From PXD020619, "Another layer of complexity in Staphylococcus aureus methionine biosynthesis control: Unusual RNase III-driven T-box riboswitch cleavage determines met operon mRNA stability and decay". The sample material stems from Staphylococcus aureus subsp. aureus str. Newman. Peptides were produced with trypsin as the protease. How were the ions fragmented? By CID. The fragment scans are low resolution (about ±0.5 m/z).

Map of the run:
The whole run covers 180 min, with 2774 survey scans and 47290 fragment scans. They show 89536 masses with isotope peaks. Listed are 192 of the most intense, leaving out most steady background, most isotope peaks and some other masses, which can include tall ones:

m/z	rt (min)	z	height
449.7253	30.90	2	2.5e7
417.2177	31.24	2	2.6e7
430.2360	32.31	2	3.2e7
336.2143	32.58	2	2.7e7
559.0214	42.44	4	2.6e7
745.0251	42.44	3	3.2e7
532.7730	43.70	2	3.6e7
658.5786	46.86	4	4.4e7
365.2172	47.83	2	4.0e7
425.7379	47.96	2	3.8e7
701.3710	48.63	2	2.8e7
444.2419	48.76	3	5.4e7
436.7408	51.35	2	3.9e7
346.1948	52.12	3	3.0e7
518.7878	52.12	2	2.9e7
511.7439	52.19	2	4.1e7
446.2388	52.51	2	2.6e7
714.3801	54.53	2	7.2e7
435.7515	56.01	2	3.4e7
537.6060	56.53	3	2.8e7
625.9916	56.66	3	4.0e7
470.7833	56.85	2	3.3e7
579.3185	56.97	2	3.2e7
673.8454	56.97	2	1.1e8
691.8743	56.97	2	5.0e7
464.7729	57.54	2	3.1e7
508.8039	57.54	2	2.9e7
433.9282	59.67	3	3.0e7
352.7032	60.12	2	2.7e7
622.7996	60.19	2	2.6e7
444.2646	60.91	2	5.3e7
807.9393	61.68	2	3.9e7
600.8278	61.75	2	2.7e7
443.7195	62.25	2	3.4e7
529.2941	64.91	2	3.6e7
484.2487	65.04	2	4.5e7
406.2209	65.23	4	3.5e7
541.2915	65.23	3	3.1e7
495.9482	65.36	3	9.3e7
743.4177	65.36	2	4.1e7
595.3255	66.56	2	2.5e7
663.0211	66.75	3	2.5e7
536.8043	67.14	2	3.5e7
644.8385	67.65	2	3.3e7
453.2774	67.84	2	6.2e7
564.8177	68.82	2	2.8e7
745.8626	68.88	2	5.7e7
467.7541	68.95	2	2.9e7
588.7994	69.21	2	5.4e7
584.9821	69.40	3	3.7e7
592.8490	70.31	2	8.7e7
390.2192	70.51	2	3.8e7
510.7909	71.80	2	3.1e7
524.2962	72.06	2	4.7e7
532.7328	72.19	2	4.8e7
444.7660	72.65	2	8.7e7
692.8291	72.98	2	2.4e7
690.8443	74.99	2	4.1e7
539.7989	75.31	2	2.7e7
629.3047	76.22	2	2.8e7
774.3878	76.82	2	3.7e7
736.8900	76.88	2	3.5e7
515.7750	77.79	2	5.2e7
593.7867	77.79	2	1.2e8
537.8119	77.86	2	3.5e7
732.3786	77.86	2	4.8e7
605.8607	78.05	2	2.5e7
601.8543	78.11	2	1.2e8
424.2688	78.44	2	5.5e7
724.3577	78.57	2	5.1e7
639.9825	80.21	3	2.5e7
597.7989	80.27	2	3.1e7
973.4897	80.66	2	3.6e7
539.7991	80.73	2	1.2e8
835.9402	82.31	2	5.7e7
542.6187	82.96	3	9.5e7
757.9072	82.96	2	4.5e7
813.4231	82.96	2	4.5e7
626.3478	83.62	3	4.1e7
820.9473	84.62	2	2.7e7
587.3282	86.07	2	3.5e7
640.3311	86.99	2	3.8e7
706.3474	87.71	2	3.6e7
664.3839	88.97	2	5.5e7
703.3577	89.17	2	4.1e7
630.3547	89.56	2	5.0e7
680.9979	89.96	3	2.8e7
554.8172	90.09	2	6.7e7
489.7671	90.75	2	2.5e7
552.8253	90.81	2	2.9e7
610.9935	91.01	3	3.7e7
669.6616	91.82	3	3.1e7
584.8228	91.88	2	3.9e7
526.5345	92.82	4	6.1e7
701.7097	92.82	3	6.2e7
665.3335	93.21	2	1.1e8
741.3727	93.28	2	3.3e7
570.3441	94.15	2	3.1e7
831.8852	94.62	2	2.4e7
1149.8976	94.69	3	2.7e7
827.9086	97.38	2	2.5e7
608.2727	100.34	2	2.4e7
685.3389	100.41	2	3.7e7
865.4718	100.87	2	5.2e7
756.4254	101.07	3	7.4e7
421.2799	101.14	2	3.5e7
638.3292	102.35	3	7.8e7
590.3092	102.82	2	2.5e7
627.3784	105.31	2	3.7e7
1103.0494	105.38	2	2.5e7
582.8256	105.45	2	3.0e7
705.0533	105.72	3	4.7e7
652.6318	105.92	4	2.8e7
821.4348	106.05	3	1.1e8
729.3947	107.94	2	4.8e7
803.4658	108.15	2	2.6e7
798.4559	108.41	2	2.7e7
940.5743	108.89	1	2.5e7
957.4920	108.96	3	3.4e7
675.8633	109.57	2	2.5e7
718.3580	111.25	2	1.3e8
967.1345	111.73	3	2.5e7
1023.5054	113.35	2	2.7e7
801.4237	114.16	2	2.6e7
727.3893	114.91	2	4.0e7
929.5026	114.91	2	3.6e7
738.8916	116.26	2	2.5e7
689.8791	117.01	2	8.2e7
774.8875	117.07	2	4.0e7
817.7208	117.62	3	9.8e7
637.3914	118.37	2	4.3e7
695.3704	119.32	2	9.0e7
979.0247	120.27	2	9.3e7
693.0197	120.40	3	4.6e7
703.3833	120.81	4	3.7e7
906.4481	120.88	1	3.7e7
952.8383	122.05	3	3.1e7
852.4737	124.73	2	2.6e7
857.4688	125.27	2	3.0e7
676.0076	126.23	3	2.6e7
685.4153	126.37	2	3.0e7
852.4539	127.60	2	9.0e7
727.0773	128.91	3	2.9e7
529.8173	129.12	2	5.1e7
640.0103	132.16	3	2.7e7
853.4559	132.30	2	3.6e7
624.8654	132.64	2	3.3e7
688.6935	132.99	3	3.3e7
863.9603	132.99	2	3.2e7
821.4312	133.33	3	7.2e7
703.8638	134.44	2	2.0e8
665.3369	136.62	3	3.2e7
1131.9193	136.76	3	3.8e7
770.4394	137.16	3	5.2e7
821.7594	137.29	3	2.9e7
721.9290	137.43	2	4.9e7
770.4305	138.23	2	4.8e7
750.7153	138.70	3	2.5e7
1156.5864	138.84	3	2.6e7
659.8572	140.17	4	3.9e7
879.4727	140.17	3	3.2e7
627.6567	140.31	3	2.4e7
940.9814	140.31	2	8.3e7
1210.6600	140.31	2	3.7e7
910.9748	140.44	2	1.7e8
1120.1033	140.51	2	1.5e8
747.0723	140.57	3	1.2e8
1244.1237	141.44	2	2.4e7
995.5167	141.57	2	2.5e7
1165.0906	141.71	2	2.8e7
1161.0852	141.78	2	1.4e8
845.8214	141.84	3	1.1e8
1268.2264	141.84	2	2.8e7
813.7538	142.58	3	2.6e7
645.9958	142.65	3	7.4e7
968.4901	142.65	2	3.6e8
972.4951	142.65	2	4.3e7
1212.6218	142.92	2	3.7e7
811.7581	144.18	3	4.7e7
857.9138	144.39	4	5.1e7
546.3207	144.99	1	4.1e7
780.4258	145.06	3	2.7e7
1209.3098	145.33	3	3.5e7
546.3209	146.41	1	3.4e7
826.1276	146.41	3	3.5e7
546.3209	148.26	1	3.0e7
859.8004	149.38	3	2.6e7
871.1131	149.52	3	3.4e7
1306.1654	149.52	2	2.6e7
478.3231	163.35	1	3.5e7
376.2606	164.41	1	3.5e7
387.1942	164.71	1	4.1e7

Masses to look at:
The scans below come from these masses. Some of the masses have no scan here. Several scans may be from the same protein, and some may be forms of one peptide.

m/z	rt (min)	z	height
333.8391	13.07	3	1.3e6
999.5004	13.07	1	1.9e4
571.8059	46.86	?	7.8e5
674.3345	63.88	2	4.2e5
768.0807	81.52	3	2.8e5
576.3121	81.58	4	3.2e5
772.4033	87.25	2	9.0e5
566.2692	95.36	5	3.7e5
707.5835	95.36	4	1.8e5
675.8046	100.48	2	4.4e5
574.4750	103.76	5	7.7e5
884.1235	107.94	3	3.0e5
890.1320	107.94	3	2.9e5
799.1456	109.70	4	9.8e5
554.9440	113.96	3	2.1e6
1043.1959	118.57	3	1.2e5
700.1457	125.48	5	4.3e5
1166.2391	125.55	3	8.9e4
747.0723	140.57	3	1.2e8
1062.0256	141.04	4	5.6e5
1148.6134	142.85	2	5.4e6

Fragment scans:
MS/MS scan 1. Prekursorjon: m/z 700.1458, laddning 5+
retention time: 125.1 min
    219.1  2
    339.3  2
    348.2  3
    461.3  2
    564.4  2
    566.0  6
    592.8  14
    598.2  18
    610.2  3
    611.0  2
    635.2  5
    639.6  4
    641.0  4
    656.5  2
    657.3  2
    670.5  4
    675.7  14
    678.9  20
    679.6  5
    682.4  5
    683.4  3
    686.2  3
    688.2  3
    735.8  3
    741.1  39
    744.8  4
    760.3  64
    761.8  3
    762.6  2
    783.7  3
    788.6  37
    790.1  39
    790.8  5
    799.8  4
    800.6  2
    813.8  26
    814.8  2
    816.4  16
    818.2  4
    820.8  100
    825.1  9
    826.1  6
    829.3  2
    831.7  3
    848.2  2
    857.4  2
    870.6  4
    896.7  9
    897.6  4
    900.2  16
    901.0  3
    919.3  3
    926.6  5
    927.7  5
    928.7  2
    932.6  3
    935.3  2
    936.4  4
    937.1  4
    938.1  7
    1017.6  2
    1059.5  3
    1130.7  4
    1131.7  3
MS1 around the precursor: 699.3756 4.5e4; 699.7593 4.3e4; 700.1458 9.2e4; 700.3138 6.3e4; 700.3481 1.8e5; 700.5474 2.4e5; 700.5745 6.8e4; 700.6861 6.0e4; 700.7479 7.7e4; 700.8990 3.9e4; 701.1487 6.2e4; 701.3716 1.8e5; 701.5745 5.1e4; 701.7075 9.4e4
Proposed peptide: AFELPKLPYAFDALEPHFDKETMEIHHDR
How sure: secure, 99%
Runners-up: n/a
Fragment annotation:
y4	564.4
y14³⁺	598.2
y16²⁺	1017.6
y16³⁺	678.9
y18³⁺	741.1
y19³⁺	790.1
y20³⁺	813.8
y22³⁺	900.2
b2	219.1
b3	348.2
b4	461.3
b9	1059.5
b10	1130.7
b14²⁺	788.6
b21³⁺	820.8
y14²⁺ or b8	896.7
b10+i	1131.7

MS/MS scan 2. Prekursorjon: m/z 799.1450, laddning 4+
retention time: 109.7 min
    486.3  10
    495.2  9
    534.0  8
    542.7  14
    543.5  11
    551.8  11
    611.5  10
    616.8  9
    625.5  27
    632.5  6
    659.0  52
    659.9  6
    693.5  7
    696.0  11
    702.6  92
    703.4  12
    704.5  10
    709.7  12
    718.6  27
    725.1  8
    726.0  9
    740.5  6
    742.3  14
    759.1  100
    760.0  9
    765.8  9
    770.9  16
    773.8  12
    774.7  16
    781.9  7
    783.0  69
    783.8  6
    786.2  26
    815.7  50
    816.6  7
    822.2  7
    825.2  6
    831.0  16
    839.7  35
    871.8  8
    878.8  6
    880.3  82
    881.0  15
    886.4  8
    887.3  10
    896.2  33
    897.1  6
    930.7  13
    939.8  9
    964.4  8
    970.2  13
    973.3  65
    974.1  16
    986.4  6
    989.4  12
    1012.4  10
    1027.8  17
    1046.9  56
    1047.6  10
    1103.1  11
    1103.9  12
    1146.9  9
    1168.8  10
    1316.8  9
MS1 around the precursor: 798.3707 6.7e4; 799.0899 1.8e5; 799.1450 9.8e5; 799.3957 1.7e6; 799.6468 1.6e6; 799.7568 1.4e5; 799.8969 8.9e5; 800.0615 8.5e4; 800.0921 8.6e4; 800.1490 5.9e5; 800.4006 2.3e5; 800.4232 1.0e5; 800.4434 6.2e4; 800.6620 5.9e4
Proposed peptide: NN[Deamidated]GGGHLNHSLFWELLSPNSEEKGTVVEK
How sure: favoured, 75%
Runners-up: NNGGGHLN[Deamidated]HSLFWELLSPNSEEKGTVVEK [outside chance, 15%]; N[Deamidated]NGGGHLNHSLFWELLSPNSEEKGTVVEK [outside chance, 5%]
Fragment annotation, assuming the first:
y6	632.5
y12	1316.8
y13²⁺	702.6
y14²⁺	759.1
y15²⁺	815.7
y16²⁺	880.3
y17²⁺	973.3
y18²⁺	1046.9
y19²⁺	1103.1
y20²⁺	1146.9
y23³⁺	886.4
b10	989.4
b10²⁺	495.2
b11²⁺	551.8
b12²⁺	625.5
b13²⁺	718.6
b14²⁺	783.0
b15²⁺	839.7
b16²⁺	896.2
b17²⁺	939.8
y12²⁺ or b18³⁺	659.0

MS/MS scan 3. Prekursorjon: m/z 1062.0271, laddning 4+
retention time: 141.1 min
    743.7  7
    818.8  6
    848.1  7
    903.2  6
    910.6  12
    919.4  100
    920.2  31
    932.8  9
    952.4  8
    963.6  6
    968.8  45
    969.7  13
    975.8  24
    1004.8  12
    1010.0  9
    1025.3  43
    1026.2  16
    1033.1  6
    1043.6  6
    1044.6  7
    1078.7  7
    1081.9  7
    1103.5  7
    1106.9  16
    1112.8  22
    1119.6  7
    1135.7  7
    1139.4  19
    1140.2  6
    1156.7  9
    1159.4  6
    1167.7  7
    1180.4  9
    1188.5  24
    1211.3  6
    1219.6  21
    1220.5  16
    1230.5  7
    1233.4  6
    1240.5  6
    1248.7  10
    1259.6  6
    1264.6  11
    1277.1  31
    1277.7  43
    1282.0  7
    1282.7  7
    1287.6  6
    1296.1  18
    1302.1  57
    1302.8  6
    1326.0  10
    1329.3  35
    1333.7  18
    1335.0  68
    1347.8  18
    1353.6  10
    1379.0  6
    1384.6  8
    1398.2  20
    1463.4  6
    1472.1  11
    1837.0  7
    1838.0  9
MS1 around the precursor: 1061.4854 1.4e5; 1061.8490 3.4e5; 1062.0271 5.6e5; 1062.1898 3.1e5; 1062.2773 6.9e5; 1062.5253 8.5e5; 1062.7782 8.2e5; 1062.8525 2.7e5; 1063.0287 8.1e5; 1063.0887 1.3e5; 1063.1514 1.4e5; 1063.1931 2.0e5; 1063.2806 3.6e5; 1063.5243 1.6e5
Proposed peptide: ELHGSEYQVIPDRIEAGTYMC[Carbamidomethyl]IAAAC[Carbamidomethyl]GENVILNNIVPK
How sure: uncertain, 60%
Runners-up: n/a
Fragment annotation:
y8	910.6
y23²⁺	1240.5
b9	1043.6
b10	1156.7
b16²⁺	919.4
b22²⁺	1282.0
b24²⁺	1353.6
b30³⁺	1112.8
b10-NH3	1139.4
y36³⁺ or b36³⁺	1335.0

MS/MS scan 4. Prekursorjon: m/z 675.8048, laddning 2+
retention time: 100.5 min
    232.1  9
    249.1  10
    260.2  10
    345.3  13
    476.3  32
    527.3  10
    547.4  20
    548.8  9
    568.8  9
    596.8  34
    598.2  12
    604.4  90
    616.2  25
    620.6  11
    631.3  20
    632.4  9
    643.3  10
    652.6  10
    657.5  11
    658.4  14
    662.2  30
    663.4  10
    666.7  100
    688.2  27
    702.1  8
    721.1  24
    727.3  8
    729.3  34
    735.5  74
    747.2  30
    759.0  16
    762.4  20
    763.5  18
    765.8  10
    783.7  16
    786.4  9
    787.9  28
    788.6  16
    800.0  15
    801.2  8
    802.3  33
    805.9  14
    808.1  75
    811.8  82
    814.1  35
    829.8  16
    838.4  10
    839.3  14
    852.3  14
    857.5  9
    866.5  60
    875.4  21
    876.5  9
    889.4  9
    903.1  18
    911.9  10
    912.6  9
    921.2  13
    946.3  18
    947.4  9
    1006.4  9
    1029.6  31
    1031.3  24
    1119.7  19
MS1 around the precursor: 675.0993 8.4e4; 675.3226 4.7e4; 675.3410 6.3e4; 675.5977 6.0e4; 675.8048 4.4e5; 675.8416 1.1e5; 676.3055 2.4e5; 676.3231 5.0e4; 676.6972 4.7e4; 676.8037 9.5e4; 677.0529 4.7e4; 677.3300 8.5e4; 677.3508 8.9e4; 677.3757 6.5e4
Proposed peptide: ASYYMMGAMLGR
How sure: secure, 99%
Runners-up: n/a
Fragment annotation:
y2	232.1
y3	345.3
y4	476.3
y5	547.4
y6	604.4
y7	735.5
y8	866.5
y9	1029.6
y10²⁺	596.8
b5	616.2
b6	747.2
b8	875.4
b9	1006.4
b10	1119.7
b5-H2O	598.2
b6-H2O	729.3
b7-H2O	786.4
b8-H2O	857.5
precursor-H2O²⁺	666.7
b8+i	876.5

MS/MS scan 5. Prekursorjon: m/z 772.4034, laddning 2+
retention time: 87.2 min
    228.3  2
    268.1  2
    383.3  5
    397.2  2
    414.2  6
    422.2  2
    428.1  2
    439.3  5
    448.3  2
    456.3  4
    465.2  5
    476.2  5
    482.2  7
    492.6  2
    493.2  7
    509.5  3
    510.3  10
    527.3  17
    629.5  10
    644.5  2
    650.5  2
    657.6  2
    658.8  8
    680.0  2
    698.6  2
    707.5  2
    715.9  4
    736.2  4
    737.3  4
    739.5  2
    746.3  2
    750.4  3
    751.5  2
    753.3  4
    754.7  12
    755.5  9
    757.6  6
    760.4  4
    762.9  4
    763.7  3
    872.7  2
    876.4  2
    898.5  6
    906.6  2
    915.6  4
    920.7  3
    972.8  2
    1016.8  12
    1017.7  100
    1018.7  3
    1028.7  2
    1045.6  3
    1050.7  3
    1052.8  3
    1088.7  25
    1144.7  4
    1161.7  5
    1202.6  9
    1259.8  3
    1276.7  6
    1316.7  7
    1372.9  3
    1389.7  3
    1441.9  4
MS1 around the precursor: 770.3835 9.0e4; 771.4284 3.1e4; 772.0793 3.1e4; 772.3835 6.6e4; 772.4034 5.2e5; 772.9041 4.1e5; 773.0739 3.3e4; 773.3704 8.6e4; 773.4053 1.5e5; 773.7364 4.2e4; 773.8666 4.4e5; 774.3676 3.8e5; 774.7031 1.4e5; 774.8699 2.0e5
Proposed peptide: INNNAPYQFVDIK[Label:13C(6)15N(2)]
How sure: secure, 99%
Runners-up: n/a
Fragment annotation:
y3	383.3
y5	629.5
y6	757.6
y7	920.7
y8	1017.7
y9	1088.7
y10	1202.6
y11	1316.7
y11²⁺	658.8
y12²⁺	715.9
b4	456.3
b5	527.3
b8	915.6
b10	1161.7
b11	1276.7
b12	1389.7
y6-H2O	739.5
b4-NH3	439.3
b5-NH3	510.3
b8-NH3	898.5
b9-NH3	1045.6
b10-NH3	1144.7
b12-NH3	1372.9
y8+i	1018.7

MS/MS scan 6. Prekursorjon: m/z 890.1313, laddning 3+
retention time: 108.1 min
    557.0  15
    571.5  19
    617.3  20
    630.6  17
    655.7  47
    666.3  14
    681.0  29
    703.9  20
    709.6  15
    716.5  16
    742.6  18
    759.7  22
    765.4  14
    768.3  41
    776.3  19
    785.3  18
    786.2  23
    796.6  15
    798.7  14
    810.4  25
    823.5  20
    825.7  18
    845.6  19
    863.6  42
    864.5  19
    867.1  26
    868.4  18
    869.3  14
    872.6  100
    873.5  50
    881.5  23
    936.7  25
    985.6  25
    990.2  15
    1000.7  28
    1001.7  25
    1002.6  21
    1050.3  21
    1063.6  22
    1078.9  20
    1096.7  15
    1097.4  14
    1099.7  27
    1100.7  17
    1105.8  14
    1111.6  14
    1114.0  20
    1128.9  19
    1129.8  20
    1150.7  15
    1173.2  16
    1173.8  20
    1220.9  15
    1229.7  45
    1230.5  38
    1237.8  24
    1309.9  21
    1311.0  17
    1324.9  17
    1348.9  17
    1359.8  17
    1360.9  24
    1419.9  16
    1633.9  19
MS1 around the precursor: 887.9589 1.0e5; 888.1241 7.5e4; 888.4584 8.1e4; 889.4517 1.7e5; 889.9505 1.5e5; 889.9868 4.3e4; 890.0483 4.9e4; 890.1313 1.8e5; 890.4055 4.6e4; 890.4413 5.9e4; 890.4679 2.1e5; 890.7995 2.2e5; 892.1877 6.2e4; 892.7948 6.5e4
Proposed peptide: YR[Label:13C(6)15N(4)]LQPENSTMEPIYLDNVAVIGK[Label:13C(6)15N(2)]
How sure: favoured, 65%
Runners-up: n/a
Fragment annotation:
y8	823.5
y9	936.7
y10	1099.7
y12	1309.9
y12²⁺	655.7
b4	571.5
b11	1359.8
b14²⁺	867.1
b18-H2O²⁺	1078.9
y10+i	1100.7
y12+i	1311.0

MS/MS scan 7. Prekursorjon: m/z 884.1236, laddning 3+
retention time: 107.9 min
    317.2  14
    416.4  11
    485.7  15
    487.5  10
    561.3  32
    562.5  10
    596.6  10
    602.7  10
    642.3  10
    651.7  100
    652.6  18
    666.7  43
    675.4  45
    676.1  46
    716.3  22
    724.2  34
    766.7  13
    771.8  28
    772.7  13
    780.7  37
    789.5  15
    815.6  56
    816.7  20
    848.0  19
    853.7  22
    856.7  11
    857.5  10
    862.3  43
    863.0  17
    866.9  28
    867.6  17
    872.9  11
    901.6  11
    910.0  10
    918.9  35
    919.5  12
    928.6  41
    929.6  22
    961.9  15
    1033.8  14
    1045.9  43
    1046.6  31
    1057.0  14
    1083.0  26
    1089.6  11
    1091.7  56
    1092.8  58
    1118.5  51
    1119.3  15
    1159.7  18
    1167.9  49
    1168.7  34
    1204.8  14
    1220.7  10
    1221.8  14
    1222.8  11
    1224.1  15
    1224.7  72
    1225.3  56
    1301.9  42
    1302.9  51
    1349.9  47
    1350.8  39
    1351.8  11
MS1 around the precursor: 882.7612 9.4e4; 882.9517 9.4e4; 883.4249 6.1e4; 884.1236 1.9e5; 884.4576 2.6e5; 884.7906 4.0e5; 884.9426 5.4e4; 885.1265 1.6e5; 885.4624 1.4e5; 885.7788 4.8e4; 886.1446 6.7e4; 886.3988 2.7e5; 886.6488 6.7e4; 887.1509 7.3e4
Proposed peptide: YRLQPENSTMEPIYLDNVAVIGK
How sure: secure, 99%
Runners-up: n/a
Fragment annotation:
y3	317.2
y4	416.4
y5	487.5
y8	815.6
y9	928.6
y10	1091.7
y11	1204.8
y12	1301.9
y12²⁺	651.7
y13²⁺	716.3
y19²⁺	1045.9
b4	561.3
b7	901.6
b9	1089.6
b10	1220.7
b11²⁺	675.4
b12²⁺	724.2
b13²⁺	780.7
b14²⁺	862.3
b15²⁺	918.9
b18²⁺	1083.0
b19²⁺	1118.5
b20²⁺	1167.9
b21²⁺	1224.1
b4+i	562.5
y8+i	816.7
y9+i	929.6

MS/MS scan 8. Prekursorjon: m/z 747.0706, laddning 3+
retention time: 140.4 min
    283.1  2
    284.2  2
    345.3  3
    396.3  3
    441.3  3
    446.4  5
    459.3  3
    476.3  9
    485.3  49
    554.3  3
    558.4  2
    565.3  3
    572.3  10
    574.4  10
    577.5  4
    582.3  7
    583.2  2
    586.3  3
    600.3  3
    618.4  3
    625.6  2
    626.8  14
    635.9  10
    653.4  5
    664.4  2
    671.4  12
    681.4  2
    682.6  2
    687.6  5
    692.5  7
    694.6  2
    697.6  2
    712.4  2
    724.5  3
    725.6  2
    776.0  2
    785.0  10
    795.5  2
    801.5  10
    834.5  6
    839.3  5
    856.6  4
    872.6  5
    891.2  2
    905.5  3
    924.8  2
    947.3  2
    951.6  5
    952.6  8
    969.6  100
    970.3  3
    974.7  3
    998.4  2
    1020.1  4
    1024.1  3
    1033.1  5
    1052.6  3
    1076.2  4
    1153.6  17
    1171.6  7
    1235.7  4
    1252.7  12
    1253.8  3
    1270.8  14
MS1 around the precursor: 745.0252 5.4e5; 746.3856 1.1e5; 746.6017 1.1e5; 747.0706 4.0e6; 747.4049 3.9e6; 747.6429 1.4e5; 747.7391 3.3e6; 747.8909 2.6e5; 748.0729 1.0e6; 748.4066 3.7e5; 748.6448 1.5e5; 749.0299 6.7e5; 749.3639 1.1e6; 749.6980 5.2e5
Proposed peptide: SIEEIVANLDSVPANIQTAVR
How sure: secure, 99%
Runners-up: n/a
Fragment annotation:
y3	345.3
y4	446.4
y5	574.4
y6	687.6
y7	801.5
y8	872.6
y13²⁺	692.5
y15²⁺	785.0
y16²⁺	834.5
y17²⁺	891.2
y19²⁺	1020.1
b4	459.3
b5	572.3
b6	671.4
b8	856.6
b11	1171.6
b20²⁺	1033.1
b4-H2O	441.3
b6-H2O	653.4
b7-H2O	724.5
b11-H2O	1153.6
b20-H2O²⁺	1024.1
y9-H2O²⁺ or b9-H2O²⁺	476.3
y9²⁺ or b9²⁺	485.3
b12-H2O²⁺ or y12-H2O²⁺	626.8
y12²⁺ or b12²⁺	635.9
y9 or b9	969.6
b12-H2O or y12-H2O	1252.7
y12 or b12	1270.8

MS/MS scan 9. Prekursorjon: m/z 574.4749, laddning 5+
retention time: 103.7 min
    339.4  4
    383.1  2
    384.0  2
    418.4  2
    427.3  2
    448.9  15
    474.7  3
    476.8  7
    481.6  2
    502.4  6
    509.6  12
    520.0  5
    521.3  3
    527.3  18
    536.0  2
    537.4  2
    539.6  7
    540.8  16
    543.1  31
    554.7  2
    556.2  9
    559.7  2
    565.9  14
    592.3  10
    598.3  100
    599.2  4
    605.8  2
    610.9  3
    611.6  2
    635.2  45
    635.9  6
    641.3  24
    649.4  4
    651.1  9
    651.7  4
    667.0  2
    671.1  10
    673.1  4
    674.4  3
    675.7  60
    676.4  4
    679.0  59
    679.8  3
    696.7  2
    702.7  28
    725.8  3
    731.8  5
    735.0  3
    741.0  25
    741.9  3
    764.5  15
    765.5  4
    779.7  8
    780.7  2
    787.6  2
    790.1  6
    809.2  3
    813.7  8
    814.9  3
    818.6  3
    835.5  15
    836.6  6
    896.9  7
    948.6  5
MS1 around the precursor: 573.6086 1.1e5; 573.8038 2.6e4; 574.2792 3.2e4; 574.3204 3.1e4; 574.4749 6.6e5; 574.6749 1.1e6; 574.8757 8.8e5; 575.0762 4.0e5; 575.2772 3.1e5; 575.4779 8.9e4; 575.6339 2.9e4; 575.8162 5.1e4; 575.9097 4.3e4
Relative to scan 1, this peptide measures about 628.35 Da lighter. The peaks in common include scan 1's y14³⁺, y16³⁺, y18³⁺ and y20³⁺. Moved by the same mass: that scan's b10 to 502.4 (b4 here).
Proposed peptide: [Carbamidomethyl]-LPYAFDALEPHFDKETMEIHHDR
How sure: favoured, 70%
Runners-up: n/a
Fragment annotation:
y3	427.3
y12²⁺	779.7
y13³⁺	565.9
y14³⁺	598.3
y15³⁺	641.3
y16³⁺	679.0
y17³⁺	702.7
y18³⁺	741.0
y20³⁺	813.7
b4	502.4
b5	649.4
b6	764.5
b7	835.5
b6+i	765.5
b7+i	836.6

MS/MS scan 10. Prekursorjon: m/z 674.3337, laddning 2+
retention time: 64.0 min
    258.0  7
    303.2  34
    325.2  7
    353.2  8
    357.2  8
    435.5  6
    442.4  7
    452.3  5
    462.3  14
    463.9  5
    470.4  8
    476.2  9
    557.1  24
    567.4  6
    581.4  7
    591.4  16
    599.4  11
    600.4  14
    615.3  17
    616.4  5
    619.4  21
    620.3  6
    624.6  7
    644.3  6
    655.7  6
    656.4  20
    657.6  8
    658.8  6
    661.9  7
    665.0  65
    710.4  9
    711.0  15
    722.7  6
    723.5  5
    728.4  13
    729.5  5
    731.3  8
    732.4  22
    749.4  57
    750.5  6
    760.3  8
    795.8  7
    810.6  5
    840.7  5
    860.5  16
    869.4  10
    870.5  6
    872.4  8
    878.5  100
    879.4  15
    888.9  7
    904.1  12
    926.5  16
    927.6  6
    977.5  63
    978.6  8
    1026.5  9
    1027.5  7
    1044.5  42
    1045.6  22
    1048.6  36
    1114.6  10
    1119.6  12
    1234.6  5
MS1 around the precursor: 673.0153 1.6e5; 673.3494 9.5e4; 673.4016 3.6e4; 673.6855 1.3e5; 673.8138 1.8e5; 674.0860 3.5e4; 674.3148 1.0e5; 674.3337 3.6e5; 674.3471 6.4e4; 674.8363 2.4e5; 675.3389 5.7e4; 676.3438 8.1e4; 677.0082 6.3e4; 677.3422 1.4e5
Proposed peptide: LN[Deamidated]AAVEGTDLESK
How sure: secure, 98%
Runners-up: n/a
Fragment annotation:
y4	476.2
y5	591.4
y7	749.4
y8	878.5
y9	977.5
y10	1048.6
y11	1119.6
y12	1234.6
b5	470.4
b6	599.4
b7	656.4
b9	872.4
b11	1114.6
y7-H2O	731.3
y7-NH3	732.4
y8-H2O	860.5
b4-H2O	353.2
b5-H2O	452.3
b6-H2O	581.4
a5	442.4
precursor-H2O²⁺	665.0
b7+i	657.6
y7+i	750.5
y8+i	879.4
y9+i	978.6

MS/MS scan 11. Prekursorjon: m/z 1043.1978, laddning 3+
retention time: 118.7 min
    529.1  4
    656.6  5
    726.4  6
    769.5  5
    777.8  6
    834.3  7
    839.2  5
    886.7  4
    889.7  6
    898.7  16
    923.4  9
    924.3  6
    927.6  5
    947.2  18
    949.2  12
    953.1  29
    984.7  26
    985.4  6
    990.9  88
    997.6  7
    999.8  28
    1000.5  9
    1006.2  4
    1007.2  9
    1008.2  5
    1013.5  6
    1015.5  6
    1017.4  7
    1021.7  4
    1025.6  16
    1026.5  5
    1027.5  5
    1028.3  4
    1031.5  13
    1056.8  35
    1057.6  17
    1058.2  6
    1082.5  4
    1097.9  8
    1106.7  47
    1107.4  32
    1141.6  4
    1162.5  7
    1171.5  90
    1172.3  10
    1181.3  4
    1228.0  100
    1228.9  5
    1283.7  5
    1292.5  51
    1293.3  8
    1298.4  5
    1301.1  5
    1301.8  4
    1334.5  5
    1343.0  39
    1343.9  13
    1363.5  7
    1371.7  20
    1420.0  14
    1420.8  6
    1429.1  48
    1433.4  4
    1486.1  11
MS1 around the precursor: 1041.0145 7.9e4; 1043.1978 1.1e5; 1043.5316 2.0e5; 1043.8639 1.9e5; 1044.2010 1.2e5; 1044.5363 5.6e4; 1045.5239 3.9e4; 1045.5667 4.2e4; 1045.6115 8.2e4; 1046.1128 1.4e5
Proposed peptide: ASLNGTELEVDTTEIQN[Deamidated]AALPNNKVESLR
How sure: uncertain, 45%
Runners-up: ASLNGTELEVDTTEIQ[Deamidated]NAALPNNKVESLR [outside chance, 15%]
Fragment annotation, assuming the first:
y9	1056.8
y18²⁺	1000.5
y20²⁺	1107.4
y21²⁺	1171.5
y22²⁺	1228.0
y23²⁺	1292.5
y24²⁺	1343.0
y25²⁺	1371.7
y26²⁺	1429.1
y26³⁺	953.1
y27³⁺	990.9
y27-H2O³⁺	984.7

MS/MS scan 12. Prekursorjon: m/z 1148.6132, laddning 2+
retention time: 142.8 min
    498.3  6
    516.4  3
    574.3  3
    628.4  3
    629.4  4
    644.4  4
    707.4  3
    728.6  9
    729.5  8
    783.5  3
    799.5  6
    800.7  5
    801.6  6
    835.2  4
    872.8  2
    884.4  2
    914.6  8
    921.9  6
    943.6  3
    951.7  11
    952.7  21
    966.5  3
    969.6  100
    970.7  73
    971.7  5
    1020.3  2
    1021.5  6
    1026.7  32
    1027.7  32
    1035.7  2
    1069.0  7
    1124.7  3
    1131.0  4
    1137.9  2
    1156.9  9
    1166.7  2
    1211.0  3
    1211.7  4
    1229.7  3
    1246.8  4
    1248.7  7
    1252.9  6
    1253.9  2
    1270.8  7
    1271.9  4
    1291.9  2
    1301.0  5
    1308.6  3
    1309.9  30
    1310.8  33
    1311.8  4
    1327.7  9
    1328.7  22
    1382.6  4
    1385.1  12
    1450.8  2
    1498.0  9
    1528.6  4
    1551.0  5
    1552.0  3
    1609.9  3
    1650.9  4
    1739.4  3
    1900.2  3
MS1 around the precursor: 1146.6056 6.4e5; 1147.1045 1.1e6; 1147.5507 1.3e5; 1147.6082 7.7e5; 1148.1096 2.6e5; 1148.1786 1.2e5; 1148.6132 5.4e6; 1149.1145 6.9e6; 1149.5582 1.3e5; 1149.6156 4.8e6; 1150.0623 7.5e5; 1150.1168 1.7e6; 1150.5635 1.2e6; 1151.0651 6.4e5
Relative to scan 8, the neutral mass is about 57.02 Da heavier. Recurring here: scan 8's y7, y8 and y19²⁺. Shifted by that mass: scan 8's b4 to 516.4, b5 to 629.4, b6 to 728.6.
Proposed peptide: [Carbamidomethyl]-SIEEIVANLDSVPANIQTAVR
How sure: favoured, 75%
Runners-up: n/a
Fragment annotation:
y7	801.6
y8	872.8
y9	969.6
y12	1270.8
y14	1498.0
y19²⁺	1020.3
b4	516.4
b5	629.4
b6	728.6
b7	799.5
b9	1026.7
b12	1327.7
b15	1609.9
y7-H2O	783.5
y9-H2O	951.7
y9-NH3	952.7
y11-H2O	1137.9
y12-H2O	1252.9
y15-H2O	1551.0
b4-H2O	498.3
b10-NH3	1124.7
b11-NH3	1211.7
b12-H2O	1309.9
b12-NH3	1310.8
y9+i	970.7
y12-H2O+i	1253.9
y12+i	1271.9
b12-NH3+i	1311.8

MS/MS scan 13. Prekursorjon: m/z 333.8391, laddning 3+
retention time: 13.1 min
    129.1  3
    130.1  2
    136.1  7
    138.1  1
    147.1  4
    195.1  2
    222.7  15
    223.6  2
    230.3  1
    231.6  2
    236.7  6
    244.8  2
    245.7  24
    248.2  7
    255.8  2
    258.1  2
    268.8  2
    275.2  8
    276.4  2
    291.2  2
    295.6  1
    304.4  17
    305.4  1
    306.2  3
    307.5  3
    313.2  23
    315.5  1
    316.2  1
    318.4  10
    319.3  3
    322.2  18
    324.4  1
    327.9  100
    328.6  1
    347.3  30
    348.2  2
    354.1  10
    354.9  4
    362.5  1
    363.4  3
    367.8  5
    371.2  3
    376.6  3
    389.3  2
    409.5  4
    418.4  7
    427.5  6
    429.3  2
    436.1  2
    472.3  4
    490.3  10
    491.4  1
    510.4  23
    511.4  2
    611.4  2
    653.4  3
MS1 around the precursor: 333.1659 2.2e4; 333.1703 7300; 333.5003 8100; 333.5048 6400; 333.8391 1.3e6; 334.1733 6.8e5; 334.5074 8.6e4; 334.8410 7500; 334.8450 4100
Proposed peptide: HHNTYVTK
How sure: secure, 99%
Runners-up: n/a
Fragment annotation:
y1	147.1
y2	248.2
y3	347.3
y4	510.4
y4²⁺	255.8
y5	611.4
y5²⁺	306.2
y6²⁺	363.4
b2	275.2
b3	389.3
b3²⁺	195.1
b4	490.3
b4²⁺	245.7
b5	653.4
b3-H2O	371.2
b5-H2O²⁺	318.4
Y immonium	136.1
b4+i	491.4
y4+i	511.4

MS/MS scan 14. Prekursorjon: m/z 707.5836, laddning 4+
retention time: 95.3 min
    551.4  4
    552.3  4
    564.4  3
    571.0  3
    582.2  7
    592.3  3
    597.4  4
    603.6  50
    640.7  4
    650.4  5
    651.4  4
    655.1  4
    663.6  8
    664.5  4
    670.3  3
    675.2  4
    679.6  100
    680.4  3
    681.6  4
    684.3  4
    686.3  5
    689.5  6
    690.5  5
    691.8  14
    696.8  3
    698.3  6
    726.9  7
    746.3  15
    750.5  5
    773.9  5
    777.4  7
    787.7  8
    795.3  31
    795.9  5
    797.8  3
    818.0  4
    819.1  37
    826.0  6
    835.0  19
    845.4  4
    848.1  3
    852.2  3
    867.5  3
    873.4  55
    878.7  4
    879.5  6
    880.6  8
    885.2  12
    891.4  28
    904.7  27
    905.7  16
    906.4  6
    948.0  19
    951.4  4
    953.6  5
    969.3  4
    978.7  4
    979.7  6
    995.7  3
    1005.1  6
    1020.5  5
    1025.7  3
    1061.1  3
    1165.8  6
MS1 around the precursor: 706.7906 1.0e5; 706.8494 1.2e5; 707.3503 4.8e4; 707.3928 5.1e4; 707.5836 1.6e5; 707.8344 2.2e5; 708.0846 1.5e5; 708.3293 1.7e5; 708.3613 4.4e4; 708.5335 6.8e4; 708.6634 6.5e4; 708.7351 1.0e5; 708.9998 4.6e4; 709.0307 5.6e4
Proposed peptide: LPYAFDALEPHFDKETM[Oxidation]EIHHDR
How sure: secure, 98%
Runners-up: n/a
Fragment annotation:
y14²⁺	904.7
y14³⁺	603.6
y18³⁺	746.3
y19³⁺	795.3
y20³⁺	819.1
b8	891.4
b9	1020.5
b22³⁺	885.2
y21³⁺ or b8-H2O	873.4

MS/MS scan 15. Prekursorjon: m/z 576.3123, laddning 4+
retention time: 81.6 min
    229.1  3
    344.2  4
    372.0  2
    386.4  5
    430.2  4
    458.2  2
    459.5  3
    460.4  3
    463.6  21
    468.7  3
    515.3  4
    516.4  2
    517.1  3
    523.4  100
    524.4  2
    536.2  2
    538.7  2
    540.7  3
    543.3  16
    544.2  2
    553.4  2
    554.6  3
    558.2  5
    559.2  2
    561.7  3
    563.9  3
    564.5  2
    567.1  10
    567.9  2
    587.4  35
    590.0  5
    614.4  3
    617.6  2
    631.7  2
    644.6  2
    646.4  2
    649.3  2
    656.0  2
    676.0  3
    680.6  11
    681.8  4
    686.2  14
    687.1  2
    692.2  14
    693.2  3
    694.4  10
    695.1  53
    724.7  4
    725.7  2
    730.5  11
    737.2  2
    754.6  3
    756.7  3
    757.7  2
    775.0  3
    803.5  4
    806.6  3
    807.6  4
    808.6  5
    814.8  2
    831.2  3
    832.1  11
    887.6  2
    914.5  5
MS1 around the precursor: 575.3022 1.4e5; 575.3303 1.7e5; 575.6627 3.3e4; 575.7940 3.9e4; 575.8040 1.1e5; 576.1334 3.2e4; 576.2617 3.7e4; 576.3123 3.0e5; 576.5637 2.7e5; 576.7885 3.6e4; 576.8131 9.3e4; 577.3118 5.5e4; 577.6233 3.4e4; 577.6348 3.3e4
Proposed peptide: C[Carbamidomethyl]VIGLPGGC[Carbamidomethyl]PLGPR[Label:13C(6)15N(4)]PIDQHIK[Label:13C(6)15N(2)]
How sure: secure, 99%
Runners-up: n/a
Fragment annotation:
y10²⁺	590.0
y11²⁺	646.4
y12²⁺	695.1
y12³⁺	463.6
y13²⁺	775.0
y14²⁺	803.5
y15²⁺	832.1
y16³⁺	587.4
b4	430.2
b5	543.3
b9	914.5
y12-H2O²⁺	686.2
b5+i	544.2

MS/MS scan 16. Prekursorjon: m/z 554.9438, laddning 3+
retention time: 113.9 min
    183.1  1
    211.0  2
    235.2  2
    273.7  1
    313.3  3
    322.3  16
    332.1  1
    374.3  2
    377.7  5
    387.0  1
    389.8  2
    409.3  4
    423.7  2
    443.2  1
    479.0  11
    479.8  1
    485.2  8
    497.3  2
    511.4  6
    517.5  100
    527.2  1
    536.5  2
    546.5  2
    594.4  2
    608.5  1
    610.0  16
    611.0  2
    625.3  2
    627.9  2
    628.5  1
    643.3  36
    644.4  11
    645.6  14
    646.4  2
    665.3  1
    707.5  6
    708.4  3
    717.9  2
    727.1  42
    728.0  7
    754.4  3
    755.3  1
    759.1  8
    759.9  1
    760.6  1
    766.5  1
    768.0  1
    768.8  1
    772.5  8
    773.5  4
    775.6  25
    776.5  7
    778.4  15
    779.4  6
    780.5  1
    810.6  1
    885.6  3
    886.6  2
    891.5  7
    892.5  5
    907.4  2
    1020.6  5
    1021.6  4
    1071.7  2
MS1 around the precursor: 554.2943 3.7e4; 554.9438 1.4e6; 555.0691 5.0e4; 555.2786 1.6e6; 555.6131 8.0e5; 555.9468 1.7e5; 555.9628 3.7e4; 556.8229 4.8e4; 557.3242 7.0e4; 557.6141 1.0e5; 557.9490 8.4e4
Relative to scan 14, the neutral mass is about 1164.50 Da lighter. The peaks in common include that scan's b8 and b9. Shifted by that mass, divided by the ion's charge: that scan's y14²⁺ to 322.3 (y5²⁺ here).
Proposed peptide: LPYAFDALEPHFDK
How sure: secure, 99%
Runners-up: n/a
Fragment annotation:
y3	409.3
y5	643.3
y5²⁺	322.3
y6	772.5
y7	885.6
y8²⁺	479.0
y9²⁺	536.5
y10²⁺	610.0
y11²⁺	645.6
y12²⁺	727.1
y13²⁺	775.6
y13³⁺	517.5
b6	707.5
b7	778.4
b8	891.5
b9	1020.6
b11²⁺	627.9
b13²⁺	759.1
y5-H2O	625.3
y6-H2O	754.4
y5+i	644.4
b6+i	708.4
y6-H2O+i	755.3
y6+i	773.5
b7+i	779.4
y7+i	886.6
b8+i	892.5
b9+i	1021.6

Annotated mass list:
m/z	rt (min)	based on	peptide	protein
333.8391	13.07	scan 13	HHNTYVTK	sodA (or a close relative)
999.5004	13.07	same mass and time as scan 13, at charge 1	HHNTYVTK	sodA (or a close relative)
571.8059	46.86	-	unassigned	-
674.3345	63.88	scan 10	LN[Deamidated]AAVEGTDLESK	sodA
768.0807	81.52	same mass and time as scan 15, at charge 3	C[Carbamidomethyl]VIGLPGGC[Carbamidomethyl]PLGPR[Label:13C(6)15N(4)]PIDQHIK[Label:13C(6)15N(2)]	murA2
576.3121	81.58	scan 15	C[Carbamidomethyl]VIGLPGGC[Carbamidomethyl]PLGPR[Label:13C(6)15N(4)]PIDQHIK[Label:13C(6)15N(2)]	murA2
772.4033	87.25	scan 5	INNNAPYQFVDIK[Label:13C(6)15N(2)]	murA2
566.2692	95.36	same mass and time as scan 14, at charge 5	LPYAFDALEPHFDKETM[Oxidation]EIHHDR	sodA
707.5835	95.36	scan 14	LPYAFDALEPHFDKETM[Oxidation]EIHHDR	sodA
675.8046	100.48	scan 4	ASYYMMGAMLGR	murA2
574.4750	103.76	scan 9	[Carbamidomethyl]-LPYAFDALEPHFDKETMEIHHDR (uncertain)	sodA, if the peptide is right
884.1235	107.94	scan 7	YRLQPENSTMEPIYLDNVAVIGK	lexA
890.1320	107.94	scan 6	YR[Label:13C(6)15N(4)]LQPENSTMEPIYLDNVAVIGK[Label:13C(6)15N(2)] (uncertain)	lexA, if the peptide is right
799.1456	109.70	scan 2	NN[Deamidated]GGGHLNHSLFWELLSPNSEEKGTVVEK (site uncertain)	sodA
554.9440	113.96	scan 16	LPYAFDALEPHFDK	sodA
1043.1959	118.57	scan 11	ASLNGTELEVDTTEIQN[Deamidated]AALPNNKVESLR (only a guess)	murA2, if the peptide is right
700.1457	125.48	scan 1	AFELPKLPYAFDALEPHFDKETMEIHHDR	sodA
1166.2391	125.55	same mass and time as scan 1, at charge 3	AFELPKLPYAFDALEPHFDKETMEIHHDR	sodA
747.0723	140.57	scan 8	SIEEIVANLDSVPANIQTAVR	sodA
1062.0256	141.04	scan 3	ELHGSEYQVIPDRIEAGTYMC[Carbamidomethyl]IAAAC[Carbamidomethyl]GENVILNNIVPK (uncertain)	murA2, if the peptide is right
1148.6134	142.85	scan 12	[Carbamidomethyl]-SIEEIVANLDSVPANIQTAVR (uncertain)	sodA, if the peptide is right

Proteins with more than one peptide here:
- Scans 1, 2, 8, 10, 13, 14 and 16: 7 peptides of Superoxide dismutase [Mn/Fe] 1 (sodA, P0A0J1). These scans cover residues 2-101 of its 199 residues. 1 of the peptides could also come from a close relative. Scans 9 and 12 may belong here too.
- Scans 4, 5 and 15: 3 peptides of UDP-N-acetylglucosamine 1-carboxyvinyltransferase 2 (murA2, P65456). These scans cover residues 95-106, 110-130 and 285-297 of its 419 residues. Scans 3 and 11 may belong here too.